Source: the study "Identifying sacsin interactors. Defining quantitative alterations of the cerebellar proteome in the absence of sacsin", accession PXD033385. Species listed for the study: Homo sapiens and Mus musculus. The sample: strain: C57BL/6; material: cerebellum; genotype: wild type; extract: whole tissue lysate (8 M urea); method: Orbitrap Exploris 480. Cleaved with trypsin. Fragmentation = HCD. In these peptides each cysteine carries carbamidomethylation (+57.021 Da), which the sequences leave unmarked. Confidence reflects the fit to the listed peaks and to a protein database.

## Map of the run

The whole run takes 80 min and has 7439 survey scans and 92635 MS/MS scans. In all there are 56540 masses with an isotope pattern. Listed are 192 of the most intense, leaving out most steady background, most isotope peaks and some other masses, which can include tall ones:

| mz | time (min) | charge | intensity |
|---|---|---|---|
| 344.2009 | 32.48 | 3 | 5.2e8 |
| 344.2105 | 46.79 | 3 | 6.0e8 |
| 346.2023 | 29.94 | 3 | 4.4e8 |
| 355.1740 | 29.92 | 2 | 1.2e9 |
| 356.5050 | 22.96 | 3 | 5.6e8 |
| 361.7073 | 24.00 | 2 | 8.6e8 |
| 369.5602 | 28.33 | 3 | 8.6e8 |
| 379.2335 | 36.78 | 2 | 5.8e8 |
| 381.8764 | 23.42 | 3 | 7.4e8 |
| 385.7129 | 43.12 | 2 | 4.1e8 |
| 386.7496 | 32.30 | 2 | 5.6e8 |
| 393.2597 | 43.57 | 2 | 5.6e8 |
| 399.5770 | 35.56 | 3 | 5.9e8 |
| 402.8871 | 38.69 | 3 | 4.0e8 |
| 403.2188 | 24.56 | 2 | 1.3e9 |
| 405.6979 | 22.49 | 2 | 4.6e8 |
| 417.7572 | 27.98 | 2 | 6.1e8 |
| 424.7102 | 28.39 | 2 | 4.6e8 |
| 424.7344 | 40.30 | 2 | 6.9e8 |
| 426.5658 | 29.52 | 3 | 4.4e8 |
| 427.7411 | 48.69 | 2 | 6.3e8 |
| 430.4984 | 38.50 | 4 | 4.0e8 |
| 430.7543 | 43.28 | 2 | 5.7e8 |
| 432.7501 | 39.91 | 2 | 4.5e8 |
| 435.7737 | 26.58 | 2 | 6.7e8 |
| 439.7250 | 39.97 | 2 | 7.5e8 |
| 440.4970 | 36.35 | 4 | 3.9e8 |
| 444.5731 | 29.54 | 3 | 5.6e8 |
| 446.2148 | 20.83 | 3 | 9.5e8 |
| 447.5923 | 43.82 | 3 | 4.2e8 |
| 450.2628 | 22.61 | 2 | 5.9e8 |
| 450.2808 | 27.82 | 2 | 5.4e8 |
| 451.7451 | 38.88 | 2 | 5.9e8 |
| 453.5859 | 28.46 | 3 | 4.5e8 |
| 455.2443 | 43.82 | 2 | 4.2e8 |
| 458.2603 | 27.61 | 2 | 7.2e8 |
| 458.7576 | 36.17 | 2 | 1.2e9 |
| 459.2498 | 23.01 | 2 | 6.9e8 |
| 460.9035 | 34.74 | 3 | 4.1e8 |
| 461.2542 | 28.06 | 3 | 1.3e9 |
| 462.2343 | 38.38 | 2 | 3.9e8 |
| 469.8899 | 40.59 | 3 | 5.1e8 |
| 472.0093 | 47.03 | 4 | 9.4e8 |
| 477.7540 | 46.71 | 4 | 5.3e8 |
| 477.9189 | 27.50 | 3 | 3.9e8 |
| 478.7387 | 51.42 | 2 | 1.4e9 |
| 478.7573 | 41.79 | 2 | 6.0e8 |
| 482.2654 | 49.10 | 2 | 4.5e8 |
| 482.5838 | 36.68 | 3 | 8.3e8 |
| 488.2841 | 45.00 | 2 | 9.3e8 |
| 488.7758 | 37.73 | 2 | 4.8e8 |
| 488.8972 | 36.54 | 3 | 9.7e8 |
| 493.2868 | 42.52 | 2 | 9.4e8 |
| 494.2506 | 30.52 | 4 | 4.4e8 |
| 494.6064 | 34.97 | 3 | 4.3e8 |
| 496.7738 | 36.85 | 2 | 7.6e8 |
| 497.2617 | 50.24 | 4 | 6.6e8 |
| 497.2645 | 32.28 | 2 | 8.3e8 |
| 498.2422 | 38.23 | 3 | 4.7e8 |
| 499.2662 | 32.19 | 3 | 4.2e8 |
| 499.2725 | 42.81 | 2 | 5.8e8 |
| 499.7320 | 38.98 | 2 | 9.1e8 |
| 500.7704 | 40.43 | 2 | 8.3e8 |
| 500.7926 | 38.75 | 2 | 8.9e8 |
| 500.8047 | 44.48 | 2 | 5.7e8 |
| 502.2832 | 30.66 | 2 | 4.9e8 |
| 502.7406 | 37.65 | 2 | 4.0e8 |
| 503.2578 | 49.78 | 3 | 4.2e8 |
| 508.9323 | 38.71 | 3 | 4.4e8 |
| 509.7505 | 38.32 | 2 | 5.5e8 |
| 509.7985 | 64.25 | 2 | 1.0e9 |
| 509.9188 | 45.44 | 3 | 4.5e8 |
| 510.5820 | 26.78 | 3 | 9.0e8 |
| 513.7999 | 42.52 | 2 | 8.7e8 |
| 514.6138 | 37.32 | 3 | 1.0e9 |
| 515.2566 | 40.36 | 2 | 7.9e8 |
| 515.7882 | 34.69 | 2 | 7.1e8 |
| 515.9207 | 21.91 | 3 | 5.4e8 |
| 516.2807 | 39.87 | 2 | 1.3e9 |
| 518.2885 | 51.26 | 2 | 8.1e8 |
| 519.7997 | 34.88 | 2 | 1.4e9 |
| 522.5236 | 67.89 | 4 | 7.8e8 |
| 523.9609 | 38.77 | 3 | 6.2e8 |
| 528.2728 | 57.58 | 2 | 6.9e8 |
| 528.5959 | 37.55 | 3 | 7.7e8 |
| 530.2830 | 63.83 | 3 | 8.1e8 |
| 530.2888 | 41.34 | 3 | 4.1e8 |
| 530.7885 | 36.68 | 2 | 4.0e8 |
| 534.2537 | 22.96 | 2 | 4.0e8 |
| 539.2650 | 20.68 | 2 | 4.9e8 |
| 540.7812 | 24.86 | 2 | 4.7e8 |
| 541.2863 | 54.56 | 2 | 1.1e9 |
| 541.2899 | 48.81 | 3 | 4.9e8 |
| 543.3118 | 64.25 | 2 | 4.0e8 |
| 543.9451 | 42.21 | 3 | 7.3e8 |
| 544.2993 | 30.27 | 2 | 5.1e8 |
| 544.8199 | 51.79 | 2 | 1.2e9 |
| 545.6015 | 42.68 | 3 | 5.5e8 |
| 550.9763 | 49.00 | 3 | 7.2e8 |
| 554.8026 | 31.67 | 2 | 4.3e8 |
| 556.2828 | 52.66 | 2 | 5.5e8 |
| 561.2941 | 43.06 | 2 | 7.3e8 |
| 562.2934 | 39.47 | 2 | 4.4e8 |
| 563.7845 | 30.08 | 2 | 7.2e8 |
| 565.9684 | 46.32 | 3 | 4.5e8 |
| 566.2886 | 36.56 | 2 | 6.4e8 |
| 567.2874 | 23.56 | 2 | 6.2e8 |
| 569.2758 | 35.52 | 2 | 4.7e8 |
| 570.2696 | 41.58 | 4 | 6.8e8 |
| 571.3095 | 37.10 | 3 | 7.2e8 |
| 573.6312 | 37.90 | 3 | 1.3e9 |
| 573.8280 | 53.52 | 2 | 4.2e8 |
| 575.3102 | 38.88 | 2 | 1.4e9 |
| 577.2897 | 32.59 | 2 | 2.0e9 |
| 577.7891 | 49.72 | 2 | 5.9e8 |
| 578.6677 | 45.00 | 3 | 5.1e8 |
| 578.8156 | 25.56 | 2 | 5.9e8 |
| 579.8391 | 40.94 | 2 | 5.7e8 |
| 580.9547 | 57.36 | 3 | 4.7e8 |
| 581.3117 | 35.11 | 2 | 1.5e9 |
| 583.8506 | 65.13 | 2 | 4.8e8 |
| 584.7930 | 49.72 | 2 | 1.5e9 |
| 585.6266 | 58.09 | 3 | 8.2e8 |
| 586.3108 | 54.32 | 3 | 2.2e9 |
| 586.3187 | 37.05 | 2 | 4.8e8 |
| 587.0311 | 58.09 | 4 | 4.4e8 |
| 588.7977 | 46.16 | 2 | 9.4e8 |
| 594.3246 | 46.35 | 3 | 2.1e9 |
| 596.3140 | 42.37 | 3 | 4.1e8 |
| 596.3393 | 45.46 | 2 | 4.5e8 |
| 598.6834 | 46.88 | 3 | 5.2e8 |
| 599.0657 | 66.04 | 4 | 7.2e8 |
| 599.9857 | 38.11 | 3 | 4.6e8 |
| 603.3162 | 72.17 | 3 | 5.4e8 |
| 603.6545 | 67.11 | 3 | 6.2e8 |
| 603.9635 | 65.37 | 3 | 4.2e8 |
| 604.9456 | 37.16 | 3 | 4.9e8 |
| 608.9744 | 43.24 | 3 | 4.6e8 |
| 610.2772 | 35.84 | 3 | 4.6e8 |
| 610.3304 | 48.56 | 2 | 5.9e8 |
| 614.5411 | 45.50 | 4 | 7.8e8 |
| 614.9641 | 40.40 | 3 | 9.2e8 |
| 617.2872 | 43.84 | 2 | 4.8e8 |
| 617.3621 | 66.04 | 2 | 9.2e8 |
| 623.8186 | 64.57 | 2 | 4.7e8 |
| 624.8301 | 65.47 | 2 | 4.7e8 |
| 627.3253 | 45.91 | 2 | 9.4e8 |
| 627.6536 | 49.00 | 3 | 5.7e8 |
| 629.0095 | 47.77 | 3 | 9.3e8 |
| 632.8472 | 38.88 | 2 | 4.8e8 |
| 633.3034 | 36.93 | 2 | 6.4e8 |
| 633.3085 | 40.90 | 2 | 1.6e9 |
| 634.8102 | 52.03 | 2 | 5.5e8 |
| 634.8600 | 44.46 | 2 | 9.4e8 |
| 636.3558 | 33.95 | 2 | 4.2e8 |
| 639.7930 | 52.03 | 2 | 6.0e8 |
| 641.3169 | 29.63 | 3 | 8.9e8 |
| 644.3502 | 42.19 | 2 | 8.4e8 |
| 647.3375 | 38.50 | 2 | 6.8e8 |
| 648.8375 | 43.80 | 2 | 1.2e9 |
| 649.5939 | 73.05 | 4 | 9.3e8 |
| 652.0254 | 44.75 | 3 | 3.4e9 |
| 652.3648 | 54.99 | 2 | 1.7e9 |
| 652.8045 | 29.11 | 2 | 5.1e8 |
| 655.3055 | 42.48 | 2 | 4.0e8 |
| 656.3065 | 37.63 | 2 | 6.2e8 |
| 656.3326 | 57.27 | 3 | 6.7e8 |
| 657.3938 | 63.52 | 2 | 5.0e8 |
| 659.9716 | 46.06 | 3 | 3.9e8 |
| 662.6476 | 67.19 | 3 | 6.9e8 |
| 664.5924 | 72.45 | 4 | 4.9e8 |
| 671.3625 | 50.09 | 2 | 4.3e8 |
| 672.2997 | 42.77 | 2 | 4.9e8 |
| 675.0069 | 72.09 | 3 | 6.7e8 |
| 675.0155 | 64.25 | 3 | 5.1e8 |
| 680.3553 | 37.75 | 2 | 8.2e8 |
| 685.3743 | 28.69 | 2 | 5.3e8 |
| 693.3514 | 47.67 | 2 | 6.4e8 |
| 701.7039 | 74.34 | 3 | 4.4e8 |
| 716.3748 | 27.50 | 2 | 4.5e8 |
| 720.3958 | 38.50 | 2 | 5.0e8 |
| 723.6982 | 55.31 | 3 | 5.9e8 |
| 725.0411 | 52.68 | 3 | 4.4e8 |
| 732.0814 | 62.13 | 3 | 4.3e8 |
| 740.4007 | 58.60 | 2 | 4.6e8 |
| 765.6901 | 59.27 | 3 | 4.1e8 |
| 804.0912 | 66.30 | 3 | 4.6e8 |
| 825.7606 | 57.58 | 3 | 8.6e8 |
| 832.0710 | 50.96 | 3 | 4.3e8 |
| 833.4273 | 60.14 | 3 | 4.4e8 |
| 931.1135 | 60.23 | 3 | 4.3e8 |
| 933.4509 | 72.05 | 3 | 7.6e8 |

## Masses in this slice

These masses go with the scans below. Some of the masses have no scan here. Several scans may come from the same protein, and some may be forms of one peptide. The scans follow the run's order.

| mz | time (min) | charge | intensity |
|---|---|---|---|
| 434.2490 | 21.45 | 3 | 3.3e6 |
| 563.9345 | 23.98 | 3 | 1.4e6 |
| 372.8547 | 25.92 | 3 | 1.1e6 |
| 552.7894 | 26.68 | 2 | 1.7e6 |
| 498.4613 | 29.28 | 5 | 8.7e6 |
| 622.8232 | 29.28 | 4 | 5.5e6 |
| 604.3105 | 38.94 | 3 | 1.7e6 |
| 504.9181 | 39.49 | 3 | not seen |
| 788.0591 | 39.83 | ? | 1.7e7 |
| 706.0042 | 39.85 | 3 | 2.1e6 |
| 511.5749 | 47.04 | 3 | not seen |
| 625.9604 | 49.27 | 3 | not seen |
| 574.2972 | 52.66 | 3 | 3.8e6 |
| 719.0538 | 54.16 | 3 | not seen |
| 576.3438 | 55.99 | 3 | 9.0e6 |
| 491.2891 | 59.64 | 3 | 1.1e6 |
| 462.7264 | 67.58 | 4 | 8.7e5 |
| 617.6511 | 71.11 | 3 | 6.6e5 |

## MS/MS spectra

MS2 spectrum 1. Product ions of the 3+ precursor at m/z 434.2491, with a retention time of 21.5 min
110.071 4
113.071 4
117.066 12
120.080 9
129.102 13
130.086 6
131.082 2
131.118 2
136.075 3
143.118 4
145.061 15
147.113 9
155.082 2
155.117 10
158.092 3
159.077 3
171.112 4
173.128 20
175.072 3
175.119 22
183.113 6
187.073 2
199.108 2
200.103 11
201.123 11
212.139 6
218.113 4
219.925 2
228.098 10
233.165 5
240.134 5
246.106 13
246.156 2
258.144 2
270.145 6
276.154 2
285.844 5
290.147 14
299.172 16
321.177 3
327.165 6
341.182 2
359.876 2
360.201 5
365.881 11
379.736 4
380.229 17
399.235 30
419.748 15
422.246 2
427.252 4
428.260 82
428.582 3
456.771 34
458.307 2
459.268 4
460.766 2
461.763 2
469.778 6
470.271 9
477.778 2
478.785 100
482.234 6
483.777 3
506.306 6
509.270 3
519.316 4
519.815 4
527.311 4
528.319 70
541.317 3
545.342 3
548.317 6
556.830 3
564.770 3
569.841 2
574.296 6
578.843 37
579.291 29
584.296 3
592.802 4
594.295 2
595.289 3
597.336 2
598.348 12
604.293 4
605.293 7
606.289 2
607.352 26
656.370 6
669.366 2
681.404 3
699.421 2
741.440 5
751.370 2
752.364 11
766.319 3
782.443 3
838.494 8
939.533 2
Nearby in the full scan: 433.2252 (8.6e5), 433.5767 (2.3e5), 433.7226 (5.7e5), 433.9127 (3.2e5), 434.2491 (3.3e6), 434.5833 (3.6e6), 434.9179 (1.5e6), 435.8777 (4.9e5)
Rank 1: SGTVTPGRSGLIR
Probability correct: 0.99
Assigned peaks: a2+ = 117.07 | GT-CO internal = 131.08 | GL-CO internal = 143.12 | b2+ = 145.06 | PG internal = 155.08 | y1-NH3+ = 158.09 | GT internal = 159.08 | GL internal = 171.11 | TV-CO internal = 173.13 | y1+ = 175.12 | TV-H2O internal = 183.11 | TP internal = 199.11 | TV internal = 201.12 | a3+ = 218.11 | b3-H2O+ = 228.10 | GTV-H2O internal = 240.13 | b3+ = 246.11 | GTV internal = 258.14 | b4-H2O+ = 327.17 | y7++ = 379.74 | y8-NH3++ = 419.75 | y8++ = 428.26 | y4+ = 458.31 | y9-H2O++ = 469.78 | y9-NH3++ = 470.27 | y9++ = 478.79 | y10-H2O++ = 519.32 | y10-H2O++ 13C = 519.82 | y10++ = 528.32 | y5+ = 545.34 | y11-H2O++ = 569.84 | y11++ = 578.84 | y12-H2O++ = 598.35 | y12++ = 607.35 | y7-NH3+ = 741.44 | y8-NH3+ = 838.49 | y9-NH3+ = 939.53

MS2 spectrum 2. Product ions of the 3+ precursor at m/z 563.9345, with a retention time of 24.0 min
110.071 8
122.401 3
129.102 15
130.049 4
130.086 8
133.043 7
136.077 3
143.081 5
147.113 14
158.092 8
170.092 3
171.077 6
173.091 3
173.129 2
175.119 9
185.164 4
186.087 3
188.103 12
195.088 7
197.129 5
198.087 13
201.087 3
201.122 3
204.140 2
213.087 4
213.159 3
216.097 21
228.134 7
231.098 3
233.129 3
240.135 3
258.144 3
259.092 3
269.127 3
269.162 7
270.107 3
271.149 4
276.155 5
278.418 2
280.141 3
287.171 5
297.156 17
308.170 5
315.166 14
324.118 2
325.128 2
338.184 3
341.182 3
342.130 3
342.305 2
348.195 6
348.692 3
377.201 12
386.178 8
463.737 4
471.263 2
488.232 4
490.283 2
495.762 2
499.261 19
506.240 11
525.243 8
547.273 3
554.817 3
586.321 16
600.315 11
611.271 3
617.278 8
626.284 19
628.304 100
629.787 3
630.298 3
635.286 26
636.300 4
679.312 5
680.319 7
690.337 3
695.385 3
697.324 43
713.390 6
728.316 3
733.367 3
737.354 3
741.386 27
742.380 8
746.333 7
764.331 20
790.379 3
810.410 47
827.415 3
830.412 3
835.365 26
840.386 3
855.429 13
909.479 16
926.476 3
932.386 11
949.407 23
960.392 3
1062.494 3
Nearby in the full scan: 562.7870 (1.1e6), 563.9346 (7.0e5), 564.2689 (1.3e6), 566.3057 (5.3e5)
Rank 1: NRDLEINAEEETEK
Probability correct: 0.99
Assigned peaks: y1-H2O+ = 129.10 | y1-NH3+ = 130.09 | y1+ = 147.11 | NA-CO internal = 158.09 | AE-CO internal = 173.09 | NA internal = 186.09 | AE internal = 201.09 | ET-H2O internal = 213.09 | IN internal = 228.13 | ET internal = 231.10 | y2-H2O+ = 258.14 | EE internal = 259.09 | b2+ = 271.15 | y2+ = 276.16 | y3+ = 377.20 | b3+ = 386.18 | b8++ = 463.74 | a4+ = 471.26 | y4-H2O+ = 488.23 | b4+ = 499.26 | y4+ = 506.24 | b5-NH3+ = 611.27 | y5-H2O+ = 617.28 | b5+ = 628.30 | y5+ = 635.29 | a6+ = 713.39 | b6+ = 741.39 | y6+ = 764.33 | y7+ = 835.37 | b7+ = 855.43 | b8+ = 926.48 | y8-NH3+ = 932.39 | y8+ = 949.41 | y9+ = 1062.49

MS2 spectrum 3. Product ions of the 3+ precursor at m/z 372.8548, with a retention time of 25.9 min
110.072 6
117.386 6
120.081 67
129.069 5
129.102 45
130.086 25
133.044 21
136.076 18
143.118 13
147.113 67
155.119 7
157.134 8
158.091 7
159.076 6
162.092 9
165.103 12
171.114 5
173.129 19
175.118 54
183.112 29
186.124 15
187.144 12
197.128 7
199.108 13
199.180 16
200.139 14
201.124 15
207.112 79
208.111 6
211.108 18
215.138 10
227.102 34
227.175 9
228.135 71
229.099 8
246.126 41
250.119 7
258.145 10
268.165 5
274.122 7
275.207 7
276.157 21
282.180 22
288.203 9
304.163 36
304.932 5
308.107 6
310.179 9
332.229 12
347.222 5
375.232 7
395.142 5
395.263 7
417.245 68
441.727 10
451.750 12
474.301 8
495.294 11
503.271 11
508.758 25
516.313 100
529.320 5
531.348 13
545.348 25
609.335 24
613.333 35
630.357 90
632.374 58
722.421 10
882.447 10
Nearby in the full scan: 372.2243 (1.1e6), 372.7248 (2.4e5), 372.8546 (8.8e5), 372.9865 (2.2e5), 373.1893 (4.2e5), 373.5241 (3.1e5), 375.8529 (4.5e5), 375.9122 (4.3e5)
Rank 1: SFCLNYGKK
Probability correct: 0.99
Assigned peaks: F immonium = 120.08 | y1-H2O+ = 129.10 | y1-NH3+ = 130.09 | C(cam) immonium = 133.04 | Y immonium = 136.08 | y1+ = 147.11 | a2+ = 207.11 | y2+ = 275.21 | y3+ = 332.23 | b3+ = 395.14 | y7++ = 441.73 | y4+ = 495.29 | y5+ = 609.34 | y6+ = 722.42 | y7+ = 882.45

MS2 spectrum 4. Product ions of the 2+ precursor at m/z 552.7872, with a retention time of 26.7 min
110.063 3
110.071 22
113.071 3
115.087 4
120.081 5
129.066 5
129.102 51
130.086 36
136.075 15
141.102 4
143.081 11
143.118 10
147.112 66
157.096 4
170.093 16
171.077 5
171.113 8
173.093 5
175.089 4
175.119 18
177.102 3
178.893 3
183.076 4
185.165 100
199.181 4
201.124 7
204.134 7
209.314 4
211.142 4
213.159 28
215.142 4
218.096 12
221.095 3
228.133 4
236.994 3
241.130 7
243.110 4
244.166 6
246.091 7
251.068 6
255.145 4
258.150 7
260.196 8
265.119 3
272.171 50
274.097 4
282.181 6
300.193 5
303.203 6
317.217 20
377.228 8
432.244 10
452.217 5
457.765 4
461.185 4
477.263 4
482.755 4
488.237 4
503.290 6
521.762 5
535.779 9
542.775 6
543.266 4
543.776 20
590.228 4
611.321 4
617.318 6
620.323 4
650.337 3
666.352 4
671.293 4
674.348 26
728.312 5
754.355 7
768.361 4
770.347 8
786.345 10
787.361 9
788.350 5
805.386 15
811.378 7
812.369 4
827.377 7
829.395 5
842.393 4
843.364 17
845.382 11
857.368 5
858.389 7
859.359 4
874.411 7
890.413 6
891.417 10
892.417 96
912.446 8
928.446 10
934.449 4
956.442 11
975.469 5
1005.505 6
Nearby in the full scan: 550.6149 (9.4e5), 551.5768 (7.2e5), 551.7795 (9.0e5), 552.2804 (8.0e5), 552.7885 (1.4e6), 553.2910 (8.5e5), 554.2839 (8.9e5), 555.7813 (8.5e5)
Rank 1: VISMGNAEVGK
Probability correct: 0.99
Assigned peaks: y1-H2O+ = 129.10 | y1-NH3+ = 130.09 | y1+ = 147.11 | VG internal = 157.10 | a2+ = 185.17 | IS internal = 201.12 | y2+ = 204.13 | b2+ = 213.16 | GNA internal = 243.11 | b3-H2O+ = 282.18 | b3+ = 300.19 | y3+ = 303.20 | y4+ = 432.24 | precursor-H2O++ = 543.78 | y6+ = 617.32 | y7+ = 674.35 | y8-NH3+ = 788.35 | y8+ = 805.39 | y9-H2O+ = 874.41 | y9+ = 892.42 | y10+ = 1005.51

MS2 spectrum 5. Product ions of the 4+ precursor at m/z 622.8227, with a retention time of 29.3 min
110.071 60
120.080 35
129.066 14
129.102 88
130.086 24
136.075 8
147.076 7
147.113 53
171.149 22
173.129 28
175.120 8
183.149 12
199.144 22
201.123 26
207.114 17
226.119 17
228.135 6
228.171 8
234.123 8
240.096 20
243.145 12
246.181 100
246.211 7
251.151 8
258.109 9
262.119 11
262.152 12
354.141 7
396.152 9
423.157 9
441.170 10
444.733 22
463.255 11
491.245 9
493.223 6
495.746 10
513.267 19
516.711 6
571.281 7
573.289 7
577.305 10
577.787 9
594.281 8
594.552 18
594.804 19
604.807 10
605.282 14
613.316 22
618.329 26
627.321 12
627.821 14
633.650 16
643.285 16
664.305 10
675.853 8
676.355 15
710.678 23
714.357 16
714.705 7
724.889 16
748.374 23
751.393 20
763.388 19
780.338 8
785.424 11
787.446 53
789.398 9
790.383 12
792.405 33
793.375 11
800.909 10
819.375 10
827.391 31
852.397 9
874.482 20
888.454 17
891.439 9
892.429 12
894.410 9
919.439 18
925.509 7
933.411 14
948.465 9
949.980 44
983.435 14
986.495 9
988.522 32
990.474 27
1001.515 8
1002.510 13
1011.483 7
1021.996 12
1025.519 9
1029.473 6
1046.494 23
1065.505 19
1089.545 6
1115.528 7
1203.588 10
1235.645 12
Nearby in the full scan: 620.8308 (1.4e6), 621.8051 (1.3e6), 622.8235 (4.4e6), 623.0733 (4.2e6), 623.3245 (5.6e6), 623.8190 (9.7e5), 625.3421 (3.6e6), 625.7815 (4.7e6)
Rank 1: ISFNKPESHGGVPIHHYQVDVK
Probability correct: 0.99
Assigned peaks: H immonium = 110.07 | F immonium = 120.08 | y1-H2O+ = 129.10 | y1-NH3+ = 130.09 | Y immonium = 136.08 | y1+ = 147.11 | a2+ = 173.13 | b2+ = 201.12 | QV internal = 228.14 | y2-H2O+ = 228.17 | FN-CO internal = 234.12 | NK internal = 243.15 | y2+ = 246.18 | IH internal = 251.15 | FN internal = 262.12 | ESH internal = 354.14 | y7++ = 444.73 | y8++ = 513.27 | b11++ = 577.79 | y21++++ = 594.55 | y21++++ 13C = 594.80 | y10++ = 618.33 | b12++ = 627.32 | b12++ 13C = 627.82 | y17+++ = 633.65 | b13++ = 675.85 | y18+++ = 676.36 | y19+++ = 714.36 | y13++ = 724.89 | b20+++ = 748.37 | y6+ = 751.39 | y20+++ = 763.39 | y21+++ = 792.41 | b15++ = 800.91 | y7+ = 888.45 | y17++ = 949.98 | y8+ = 1025.52 | y10+ = 1235.65

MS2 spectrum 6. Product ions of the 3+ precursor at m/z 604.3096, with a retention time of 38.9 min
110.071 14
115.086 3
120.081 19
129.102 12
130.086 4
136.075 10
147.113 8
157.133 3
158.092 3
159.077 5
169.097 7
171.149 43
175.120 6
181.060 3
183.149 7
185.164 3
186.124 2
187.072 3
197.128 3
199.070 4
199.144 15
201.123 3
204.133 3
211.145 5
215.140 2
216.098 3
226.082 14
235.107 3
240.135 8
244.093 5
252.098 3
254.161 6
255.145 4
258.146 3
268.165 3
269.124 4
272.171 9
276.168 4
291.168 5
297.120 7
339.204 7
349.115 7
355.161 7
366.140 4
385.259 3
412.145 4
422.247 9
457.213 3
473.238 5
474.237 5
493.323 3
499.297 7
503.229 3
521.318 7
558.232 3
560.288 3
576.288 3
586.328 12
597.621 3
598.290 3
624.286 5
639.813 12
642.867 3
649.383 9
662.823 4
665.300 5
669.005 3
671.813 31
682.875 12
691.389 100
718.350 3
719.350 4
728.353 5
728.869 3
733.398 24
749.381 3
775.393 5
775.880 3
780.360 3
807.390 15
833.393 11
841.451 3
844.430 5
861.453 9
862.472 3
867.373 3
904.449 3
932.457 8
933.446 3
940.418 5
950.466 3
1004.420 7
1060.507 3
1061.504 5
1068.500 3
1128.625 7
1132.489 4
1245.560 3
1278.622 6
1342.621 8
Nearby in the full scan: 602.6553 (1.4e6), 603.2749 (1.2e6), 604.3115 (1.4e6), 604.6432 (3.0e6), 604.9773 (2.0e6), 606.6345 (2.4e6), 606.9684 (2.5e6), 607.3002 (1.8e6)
Rank 1: ENADPRPAVQFSNLPR
Probability correct: 0.99
Assigned peaks: F immonium = 120.08 | y1-NH3+ = 158.09 | AD-CO internal = 159.08 | PA internal = 169.10 | y1+ = 175.12 | LP-CO internal = 183.15 | AD internal = 187.07 | LP internal = 211.15 | a2+ = 216.10 | b2-H2O+ = 226.08 | FS internal = 235.11 | b2+ = 244.09 | y2-H2O+ = 254.16 | y2-NH3+ = 255.15 | PAV internal = 268.17 | y2+ = 272.17 | b3-H2O+ = 297.12 | y3+ = 385.26 | b4-H2O+ = 412.15 | y4+ = 499.30 | PRPAV internal = 521.32 | y5+ = 586.33 | y11++ = 642.87 | PRPAVQ internal = 649.38 | b6-H2O+ = 665.30 | y12-NH3++ = 682.88 | y12++ = 691.39 | y6+ = 733.40 | b7+ = 780.36 | b8-H2O+ = 833.39 | y15++ = 841.45 | y7-NH3+ = 844.43 | y7+ = 861.45 | b9-H2O+ = 932.46 | b9-NH3+ = 933.45 | b9+ = 950.47 | b10-H2O+ = 1060.51 | b10-NH3+ = 1061.50 | y10+ = 1128.63

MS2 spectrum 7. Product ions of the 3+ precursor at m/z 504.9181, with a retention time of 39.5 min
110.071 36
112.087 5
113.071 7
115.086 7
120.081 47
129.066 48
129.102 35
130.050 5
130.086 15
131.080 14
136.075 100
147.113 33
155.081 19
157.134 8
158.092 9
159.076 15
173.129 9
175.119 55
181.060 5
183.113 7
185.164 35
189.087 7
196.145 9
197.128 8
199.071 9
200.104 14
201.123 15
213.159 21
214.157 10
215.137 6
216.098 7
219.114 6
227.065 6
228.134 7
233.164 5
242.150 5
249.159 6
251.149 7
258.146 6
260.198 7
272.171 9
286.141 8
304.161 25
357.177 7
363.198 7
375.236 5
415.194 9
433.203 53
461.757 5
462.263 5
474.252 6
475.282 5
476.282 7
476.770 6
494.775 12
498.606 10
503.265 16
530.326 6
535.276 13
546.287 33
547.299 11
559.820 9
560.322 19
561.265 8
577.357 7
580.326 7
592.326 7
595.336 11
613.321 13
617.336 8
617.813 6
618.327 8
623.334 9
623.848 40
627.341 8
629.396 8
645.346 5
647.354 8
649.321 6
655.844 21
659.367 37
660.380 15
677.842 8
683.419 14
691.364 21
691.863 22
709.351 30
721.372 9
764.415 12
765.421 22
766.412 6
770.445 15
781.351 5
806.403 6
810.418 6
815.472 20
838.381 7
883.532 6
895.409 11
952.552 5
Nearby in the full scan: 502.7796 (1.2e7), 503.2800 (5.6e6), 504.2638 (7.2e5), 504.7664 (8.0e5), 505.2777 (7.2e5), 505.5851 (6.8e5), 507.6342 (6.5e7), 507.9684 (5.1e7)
Rank 1: ASEGSEHWVLIER
Probability correct: 0.99
Assigned peaks: H immonium = 110.07 | R-NH3 immonium = 112.09 | a2+ = 131.08 | y1-NH3+ = 158.09 | b2+ = 159.08 | y1+ = 175.12 | y2+ = 304.16 | y7++ = 476.77 | y4+ = 530.33 | y10++ = 613.32 | y5+ = 629.40 | y11++ = 677.84 | y6+ = 815.47

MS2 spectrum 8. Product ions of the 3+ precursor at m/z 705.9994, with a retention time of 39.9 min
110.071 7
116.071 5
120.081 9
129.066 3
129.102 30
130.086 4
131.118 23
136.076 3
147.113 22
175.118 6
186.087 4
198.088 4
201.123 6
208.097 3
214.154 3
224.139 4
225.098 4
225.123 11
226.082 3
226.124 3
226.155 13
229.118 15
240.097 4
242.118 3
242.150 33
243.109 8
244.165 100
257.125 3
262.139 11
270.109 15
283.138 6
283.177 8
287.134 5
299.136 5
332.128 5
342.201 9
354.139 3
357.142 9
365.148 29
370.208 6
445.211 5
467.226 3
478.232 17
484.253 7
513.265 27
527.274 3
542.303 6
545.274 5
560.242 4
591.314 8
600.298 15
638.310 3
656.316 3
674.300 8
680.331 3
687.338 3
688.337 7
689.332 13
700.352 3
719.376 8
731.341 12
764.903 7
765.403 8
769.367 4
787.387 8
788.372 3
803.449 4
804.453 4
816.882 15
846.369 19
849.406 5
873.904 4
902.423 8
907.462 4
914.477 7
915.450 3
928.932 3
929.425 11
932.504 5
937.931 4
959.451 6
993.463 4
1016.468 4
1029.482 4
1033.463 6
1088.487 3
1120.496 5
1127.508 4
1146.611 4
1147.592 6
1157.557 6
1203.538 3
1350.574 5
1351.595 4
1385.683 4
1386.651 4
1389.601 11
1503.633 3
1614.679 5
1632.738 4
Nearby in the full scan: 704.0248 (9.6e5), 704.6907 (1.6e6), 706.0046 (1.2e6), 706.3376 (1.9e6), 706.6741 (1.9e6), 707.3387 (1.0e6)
Rank 1: LQQNPGKFDELDMSPGDPK
Probability correct: 0.90
Assigned peaks: F immonium = 120.08 | y1-H2O+ = 129.10 | y1-NH3+ = 130.09 | y1+ = 147.11 | LD-CO internal = 201.12 | a2+ = 214.15 | b2-H2O+ = 224.14 | b2-NH3+ = 225.12 | y2-H2O+ = 226.16 | LD internal = 229.12 | b2+ = 242.15 | QN internal = 243.11 | y2+ = 244.17 | QQ internal = 257.13 | PGD internal = 270.11 | PGK internal = 283.18 | SPGD internal = 357.14 | b3+ = 370.21 | b4-NH3+ = 467.23 | b4+ = 484.25 | y5+ = 513.27 | PGKFD internal = 545.27 | y6+ = 600.30 | y7+ = 731.34 | y15++ = 816.88 | y8+ = 846.37 | y16++ = 873.90 | y17-H2O++ = 928.93 | y17-NH3++ = 929.43 | y17++ = 937.93 | y9+ = 959.45 | y18-NH3++ = 993.46 | y10+ = 1088.49 | b10+ = 1157.56 | y12+ = 1350.57 | b12+ = 1385.68 | y15+ = 1632.74

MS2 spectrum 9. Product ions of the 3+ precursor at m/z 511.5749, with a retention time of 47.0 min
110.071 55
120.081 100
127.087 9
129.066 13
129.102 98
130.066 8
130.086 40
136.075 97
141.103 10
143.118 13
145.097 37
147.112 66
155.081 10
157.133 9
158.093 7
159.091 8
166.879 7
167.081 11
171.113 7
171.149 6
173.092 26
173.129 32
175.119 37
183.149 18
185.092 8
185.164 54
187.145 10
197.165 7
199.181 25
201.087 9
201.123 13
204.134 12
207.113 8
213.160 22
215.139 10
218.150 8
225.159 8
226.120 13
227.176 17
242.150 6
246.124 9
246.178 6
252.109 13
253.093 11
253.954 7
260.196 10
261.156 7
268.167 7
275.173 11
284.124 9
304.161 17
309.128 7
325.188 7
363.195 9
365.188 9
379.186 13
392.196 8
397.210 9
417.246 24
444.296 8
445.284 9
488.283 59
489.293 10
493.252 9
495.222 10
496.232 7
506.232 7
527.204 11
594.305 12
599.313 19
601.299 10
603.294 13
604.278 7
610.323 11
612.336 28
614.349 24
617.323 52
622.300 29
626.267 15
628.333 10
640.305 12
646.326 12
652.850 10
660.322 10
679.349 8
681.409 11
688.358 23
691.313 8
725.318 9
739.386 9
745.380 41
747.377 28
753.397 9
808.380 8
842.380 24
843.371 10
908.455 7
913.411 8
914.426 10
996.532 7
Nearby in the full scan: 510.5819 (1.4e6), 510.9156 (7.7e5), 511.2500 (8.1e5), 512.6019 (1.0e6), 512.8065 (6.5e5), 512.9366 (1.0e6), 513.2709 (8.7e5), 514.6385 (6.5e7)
Rank 1: DHIEMVESM(ox)VAAGK
Probability correct: 0.90
Assigned peaks: H immonium = 110.07 | y1-H2O+ = 129.10 | y1-NH3+ = 130.09 | y1+ = 147.11 | y2+ = 204.13 | b2+ = 253.09 | y3+ = 275.17 | y5+ = 445.28 | b4+ = 495.22 | b5+ = 626.27 | y7+ = 679.35 | b6+ = 725.32 | y8+ = 808.38

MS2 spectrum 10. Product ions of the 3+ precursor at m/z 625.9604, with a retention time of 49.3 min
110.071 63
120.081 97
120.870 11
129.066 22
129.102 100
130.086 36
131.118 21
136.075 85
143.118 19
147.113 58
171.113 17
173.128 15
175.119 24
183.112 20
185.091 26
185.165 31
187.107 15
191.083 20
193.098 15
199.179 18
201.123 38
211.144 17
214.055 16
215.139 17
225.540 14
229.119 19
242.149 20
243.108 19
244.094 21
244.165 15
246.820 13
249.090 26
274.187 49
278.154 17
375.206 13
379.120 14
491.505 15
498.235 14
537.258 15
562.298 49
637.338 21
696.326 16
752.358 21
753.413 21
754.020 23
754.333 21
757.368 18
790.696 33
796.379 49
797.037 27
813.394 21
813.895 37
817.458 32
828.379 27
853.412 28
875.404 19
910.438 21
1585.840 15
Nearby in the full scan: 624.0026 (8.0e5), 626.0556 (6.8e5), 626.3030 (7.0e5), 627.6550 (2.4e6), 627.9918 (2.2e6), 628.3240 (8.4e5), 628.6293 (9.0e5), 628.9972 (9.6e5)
Rank 1: TM(ox)LERNNFTDFTDVR picked at isotope +1
Probability correct: 0.99
Assigned peaks: F immonium = 120.08 | y1+ = 175.12 | b2-CH4SO+ = 185.09 | b2+ = 249.09 | y2+ = 274.19 | y5+ = 637.34 | y6+ = 752.36 | y13++ = 813.90 | y7+ = 853.41 | b7+ = 875.40

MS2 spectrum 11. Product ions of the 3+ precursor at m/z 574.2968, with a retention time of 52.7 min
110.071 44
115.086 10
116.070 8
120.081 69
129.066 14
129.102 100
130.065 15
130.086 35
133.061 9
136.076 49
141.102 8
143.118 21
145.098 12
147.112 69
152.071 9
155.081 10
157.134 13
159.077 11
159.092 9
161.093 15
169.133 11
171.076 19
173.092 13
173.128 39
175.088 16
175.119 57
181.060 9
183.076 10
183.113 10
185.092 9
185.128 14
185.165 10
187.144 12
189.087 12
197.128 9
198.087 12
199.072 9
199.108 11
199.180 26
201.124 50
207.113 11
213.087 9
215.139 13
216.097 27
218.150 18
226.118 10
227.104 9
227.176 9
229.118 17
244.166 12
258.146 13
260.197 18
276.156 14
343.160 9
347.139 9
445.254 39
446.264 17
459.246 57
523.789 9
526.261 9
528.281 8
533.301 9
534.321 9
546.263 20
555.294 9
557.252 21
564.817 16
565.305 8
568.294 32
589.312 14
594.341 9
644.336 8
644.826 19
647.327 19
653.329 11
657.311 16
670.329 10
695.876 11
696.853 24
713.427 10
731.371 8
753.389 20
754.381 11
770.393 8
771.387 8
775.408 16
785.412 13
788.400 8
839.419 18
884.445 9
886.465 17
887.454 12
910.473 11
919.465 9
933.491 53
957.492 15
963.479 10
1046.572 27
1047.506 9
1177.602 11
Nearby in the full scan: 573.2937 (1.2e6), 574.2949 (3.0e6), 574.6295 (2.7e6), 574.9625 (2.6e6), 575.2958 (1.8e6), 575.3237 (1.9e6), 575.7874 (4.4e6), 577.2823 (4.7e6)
Rank 1: QSLSQMLSAKLEEEK
Probability correct: 0.99
Assigned peaks: y1-H2O+ = 129.10 | y1-NH3+ = 130.09 | y1+ = 147.11 | b2-H2O+ = 198.09 | b2-NH3+ = 199.07 | b2+ = 216.10 | y2-H2O+ = 258.15 | y2+ = 276.16 | SQM internal = 347.14 | y9++ = 523.79 | b5-H2O+ = 526.26 | precursor-H2O+++ = 568.29 | y10++ = 589.31 | y11-H2O++ = 644.34 | y11-NH3++ = 644.83 | y5+ = 647.33 | y11++ = 653.33 | b6-H2O+ = 657.31 | y12++ = 696.85 | y13++ = 753.39 | b7-H2O+ = 770.39 | y6+ = 775.41 | b7+ = 788.40 | y8+ = 933.49 | y9+ = 1046.57 | y10+ = 1177.60

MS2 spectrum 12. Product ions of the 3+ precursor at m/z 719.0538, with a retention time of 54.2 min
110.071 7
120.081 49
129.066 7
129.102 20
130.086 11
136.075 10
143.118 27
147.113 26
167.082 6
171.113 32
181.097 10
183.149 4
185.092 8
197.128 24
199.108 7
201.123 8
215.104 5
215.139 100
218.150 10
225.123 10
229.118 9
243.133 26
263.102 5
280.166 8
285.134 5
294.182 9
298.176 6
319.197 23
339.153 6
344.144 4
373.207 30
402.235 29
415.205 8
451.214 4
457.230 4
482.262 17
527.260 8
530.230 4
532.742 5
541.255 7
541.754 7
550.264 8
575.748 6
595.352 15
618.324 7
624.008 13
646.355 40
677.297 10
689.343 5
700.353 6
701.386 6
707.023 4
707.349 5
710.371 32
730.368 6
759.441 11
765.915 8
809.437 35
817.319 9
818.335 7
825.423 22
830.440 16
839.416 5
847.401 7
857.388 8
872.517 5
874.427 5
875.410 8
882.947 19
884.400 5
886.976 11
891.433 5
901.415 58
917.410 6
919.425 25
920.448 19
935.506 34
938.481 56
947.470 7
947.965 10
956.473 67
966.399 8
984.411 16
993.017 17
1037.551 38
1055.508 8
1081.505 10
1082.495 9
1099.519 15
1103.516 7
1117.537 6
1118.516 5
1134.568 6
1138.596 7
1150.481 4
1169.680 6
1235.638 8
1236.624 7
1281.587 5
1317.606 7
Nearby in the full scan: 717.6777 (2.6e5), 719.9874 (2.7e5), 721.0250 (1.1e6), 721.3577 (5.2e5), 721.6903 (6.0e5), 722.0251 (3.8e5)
Rank 1: AVDPLEERVPVQNDVTVFK
Probability correct: 0.99
Assigned peaks: F immonium = 120.08 | y1-H2O+ = 129.10 | y1-NH3+ = 130.09 | a2+ = 143.12 | y1+ = 147.11 | b2+ = 171.11 | y3++ = 197.13 | y2+ = 294.18 | y16+++ = 624.01 | y13++ = 765.92 | y14++ = 830.44 | y15++ = 886.98 | y16++ = 935.51 | y17++ = 993.02

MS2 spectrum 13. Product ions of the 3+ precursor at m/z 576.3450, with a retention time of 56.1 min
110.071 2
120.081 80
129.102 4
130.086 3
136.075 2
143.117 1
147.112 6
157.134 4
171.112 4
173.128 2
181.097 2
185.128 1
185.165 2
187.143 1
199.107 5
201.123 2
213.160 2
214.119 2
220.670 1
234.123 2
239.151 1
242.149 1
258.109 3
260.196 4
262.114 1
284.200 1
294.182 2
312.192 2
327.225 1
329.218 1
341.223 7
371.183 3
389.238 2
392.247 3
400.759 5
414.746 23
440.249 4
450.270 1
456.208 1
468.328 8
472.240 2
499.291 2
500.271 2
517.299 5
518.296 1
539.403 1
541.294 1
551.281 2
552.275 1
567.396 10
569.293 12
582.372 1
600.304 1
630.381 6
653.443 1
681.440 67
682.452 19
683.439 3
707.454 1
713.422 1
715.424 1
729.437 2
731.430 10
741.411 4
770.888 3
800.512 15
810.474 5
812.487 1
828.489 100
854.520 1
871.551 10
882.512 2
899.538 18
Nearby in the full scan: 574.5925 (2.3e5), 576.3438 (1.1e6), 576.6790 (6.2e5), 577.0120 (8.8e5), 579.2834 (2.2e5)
Rank 1: VRVIVNFAPTIQEIK
Probability correct: 0.99
Assigned peaks: b2-NH3++ = 120.08 | y1-H2O+ = 129.10 | y1-NH3+ = 130.09 | y1+ = 147.11 | PT-CO internal = 171.11 | PT-H2O internal = 181.10 | VI-CO internal = 185.17 | PT internal = 199.11 | VI internal = 213.16 | VN internal = 214.12 | b2-NH3+ = 239.15 | IQ internal = 242.15 | QE internal = 258.11 | y2+ = 260.20 | b5++ = 284.20 | PTI-H2O internal = 294.18 | PTI internal = 312.19 | b6++ = 341.22 | y3+ = 389.24 | y7++ = 414.75 | PTIQ internal = 440.25 | b4+ = 468.33 | TIQE internal = 472.24 | y4-H2O+ = 499.29 | y4-NH3+ = 500.27 | y4+ = 517.30 | a5+ = 539.40 | b5+ = 567.40 | PTIQE internal = 569.29 | y5+ = 630.38 | a6+ = 653.44 | b6+ = 681.44 | y6-H2O+ = 713.42 | y6+ = 731.43 | y7-H2O+ = 810.47 | a8+ = 871.55 | b8-NH3+ = 882.51 | b8+ = 899.54

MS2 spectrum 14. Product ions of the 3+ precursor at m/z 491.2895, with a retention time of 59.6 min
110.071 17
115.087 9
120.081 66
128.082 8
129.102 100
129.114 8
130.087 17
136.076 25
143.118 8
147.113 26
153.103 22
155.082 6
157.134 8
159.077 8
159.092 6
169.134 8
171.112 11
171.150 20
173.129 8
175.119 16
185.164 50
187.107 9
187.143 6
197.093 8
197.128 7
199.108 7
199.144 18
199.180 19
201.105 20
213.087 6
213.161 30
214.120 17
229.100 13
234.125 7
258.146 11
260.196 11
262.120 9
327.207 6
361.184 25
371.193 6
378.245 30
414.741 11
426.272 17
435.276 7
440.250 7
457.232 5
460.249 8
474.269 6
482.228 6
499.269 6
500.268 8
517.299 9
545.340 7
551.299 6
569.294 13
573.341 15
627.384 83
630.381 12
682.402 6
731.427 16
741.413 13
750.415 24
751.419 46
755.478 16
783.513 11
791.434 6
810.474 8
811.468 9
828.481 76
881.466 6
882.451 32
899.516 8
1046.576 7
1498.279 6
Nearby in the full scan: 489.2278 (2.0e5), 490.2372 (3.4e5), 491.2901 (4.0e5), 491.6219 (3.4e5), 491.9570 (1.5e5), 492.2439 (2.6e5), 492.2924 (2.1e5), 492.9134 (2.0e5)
Compared with scan 13, the neutral mass is about 255.17 Da lighter. Recurring here: that scan's y1+, y2+, y4+, y5+, y6+ and y7++. Shifted by that mass: scan 13's b4+ to 213.16 (b2+ here), b6+ to 426.27 (b4+ here).
Rank 1: VIVNFAPTIQEIK
Probability correct: 0.99
Assigned peaks: F immonium = 120.08 | y1-H2O+ = 129.10 | y1-NH3+ = 130.09 | y1+ = 147.11 | a2+ = 185.16 | b2+ = 213.16 | y2+ = 260.20 | VNF internal = 361.18 | IQE internal = 371.19 | y7++ = 414.74 | b4+ = 426.27 | PTIQ internal = 440.25 | IVNF internal = 474.27 | y4-NH3+ = 500.27 | y4+ = 517.30 | a5+ = 545.34 | PTIQE internal = 569.29 | b5+ = 573.34 | y5+ = 630.38 | y6+ = 731.43 | y7-H2O+ = 810.47 | y7-NH3+ = 811.47 | y7+ = 828.48 | y8+ = 899.52 | y9+ = 1046.58

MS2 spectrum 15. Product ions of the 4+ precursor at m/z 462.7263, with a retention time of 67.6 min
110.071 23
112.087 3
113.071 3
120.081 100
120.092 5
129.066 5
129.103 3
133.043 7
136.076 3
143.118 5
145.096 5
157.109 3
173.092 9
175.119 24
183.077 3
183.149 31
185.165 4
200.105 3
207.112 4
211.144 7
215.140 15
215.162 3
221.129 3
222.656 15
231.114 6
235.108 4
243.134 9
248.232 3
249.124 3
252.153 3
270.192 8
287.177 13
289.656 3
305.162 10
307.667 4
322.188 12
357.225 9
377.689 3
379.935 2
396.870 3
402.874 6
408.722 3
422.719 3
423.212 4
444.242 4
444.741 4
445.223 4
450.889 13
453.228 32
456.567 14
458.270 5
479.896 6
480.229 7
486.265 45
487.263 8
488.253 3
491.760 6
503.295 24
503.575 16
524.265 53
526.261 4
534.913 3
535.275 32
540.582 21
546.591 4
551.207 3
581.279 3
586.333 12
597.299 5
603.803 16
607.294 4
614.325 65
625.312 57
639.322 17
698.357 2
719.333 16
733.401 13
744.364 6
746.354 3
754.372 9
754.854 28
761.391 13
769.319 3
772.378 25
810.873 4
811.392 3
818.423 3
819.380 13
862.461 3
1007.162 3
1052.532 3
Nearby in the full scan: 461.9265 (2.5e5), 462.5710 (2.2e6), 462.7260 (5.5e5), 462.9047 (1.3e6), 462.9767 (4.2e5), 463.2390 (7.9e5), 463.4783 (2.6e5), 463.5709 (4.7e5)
Rank 1: PLEACAHSFFDELRR
Probability correct: 0.99
Assigned peaks: H immonium = 110.07 | R-NH3 immonium = 112.09 | F immonium = 120.08 | C(cam) immonium = 133.04 | y1-H2O+ = 157.11 | y1+ = 175.12 | a2+ = 183.15 | b2+ = 211.14 | y3++ = 222.66 | y4++ = 287.18 | y9+++ = 402.87 | y11+++ = 479.90 | y11+++ 13C = 480.23 | y7++ = 491.76 | y12+++ = 503.58 | y8++ = 535.28 | y13+++ = 546.59 | y9++ = 603.80 | y10++ = 639.32 | y11++ = 719.33 | y12-NH3++ = 746.35 | y12++ = 754.85 | y13-NH3++ = 810.87 | y6-NH3+ = 818.42 | y13++ = 819.38

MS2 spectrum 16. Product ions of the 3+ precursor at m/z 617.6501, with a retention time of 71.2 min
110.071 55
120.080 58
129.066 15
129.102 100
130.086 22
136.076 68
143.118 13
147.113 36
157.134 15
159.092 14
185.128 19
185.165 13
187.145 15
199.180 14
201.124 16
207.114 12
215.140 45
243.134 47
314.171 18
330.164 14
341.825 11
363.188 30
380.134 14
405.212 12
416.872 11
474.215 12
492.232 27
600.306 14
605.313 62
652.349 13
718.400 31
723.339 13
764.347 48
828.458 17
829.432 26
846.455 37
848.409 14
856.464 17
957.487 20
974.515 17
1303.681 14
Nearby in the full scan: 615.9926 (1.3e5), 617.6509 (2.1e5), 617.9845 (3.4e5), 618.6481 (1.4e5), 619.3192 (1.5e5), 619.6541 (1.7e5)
Rank 1: LEAAYTDLQQILESEK
Probability correct: 0.99
Assigned peaks: y1-H2O+ = 129.10 | y1-NH3+ = 130.09 | Y immonium = 136.08 | y1+ = 147.11 | a2+ = 215.14 | b2+ = 243.13 | b3+ = 314.17 | TDL internal = 330.16 | y3+ = 363.19 | y4-H2O+ = 474.22 | y4+ = 492.23 | y5+ = 605.31 | y11++ = 652.35 | y6+ = 718.40 | b7+ = 764.35 | y7-NH3+ = 829.43 | y7+ = 846.46 | y8-NH3+ = 957.49 | y8+ = 974.52 | y11+ = 1303.68

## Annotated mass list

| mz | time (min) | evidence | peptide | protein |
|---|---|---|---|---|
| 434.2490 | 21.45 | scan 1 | SGTVTPGRSGLIR | Negr1 |
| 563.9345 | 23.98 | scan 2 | NRDLEINAEEETEK | Ank3 |
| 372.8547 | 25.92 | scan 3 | SFCLNYGKK | Epb41l1 |
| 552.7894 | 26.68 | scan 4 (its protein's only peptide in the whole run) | VISMGNAEVGK | Dnajc27 (rests on one peptide) |
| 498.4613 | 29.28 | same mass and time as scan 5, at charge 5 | ISFNKPESHGGVPIHHYQVDVK | Ncam2 |
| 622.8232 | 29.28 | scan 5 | ISFNKPESHGGVPIHHYQVDVK | Ncam2 |
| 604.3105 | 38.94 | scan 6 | ENADPRPAVQFSNLPR | Ddi2 |
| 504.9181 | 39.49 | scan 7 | ASEGSEHWVLIER | Epb41l1 |
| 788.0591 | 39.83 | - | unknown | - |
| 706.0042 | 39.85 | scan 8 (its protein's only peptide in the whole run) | LQQNPGKFDELDMSPGDPK | Tbc1d10a (rests on one peptide) |
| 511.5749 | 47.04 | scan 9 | DHIEMVESM(ox)VAAGK | Hint3 |
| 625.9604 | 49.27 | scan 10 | TM(ox)LERNNFTDFTDVR picked at isotope +1 | Hint3 |
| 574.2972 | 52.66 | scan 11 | QSLSQMLSAKLEEEK | Copb1 |
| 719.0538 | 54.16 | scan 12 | AVDPLEERVPVQNDVTVFK | Ank3 |
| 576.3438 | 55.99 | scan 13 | VRVIVNFAPTIQEIK | Negr1 |
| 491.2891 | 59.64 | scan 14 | VIVNFAPTIQEIK | Negr1 |
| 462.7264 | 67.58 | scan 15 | PLEACAHSFFDELRR | Gsk3a |
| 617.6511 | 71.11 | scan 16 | LEAAYTDLQQILESEK | Tbca |

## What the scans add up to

- Scans 1, 13 and 14: 3 peptides of Neuronal growth regulator 1 (Negr1, Q80Z24). These scans cover residues 211-238 of its 348 residues.
- Scans 2 and 12: 2 peptides of 480-kDa ankyrinG (Ank3, W6PPR4). These scans cover residues 11-24 and 2761-2779 of its 4332 residues.
- Scans 3 and 7: 2 peptides of Erythrocyte membrane protein band 4.1 like 1 (Epb41l1, E9PV14). These scans cover residues 553-565 and 749-757 of its 1556 residues.
- Scans 9 and 10: 2 peptides of Adenosine 5'-monophosphoramidase HINT3 (Hint3, Q9CPS6). These scans cover residues 85-113 of its 165 residues.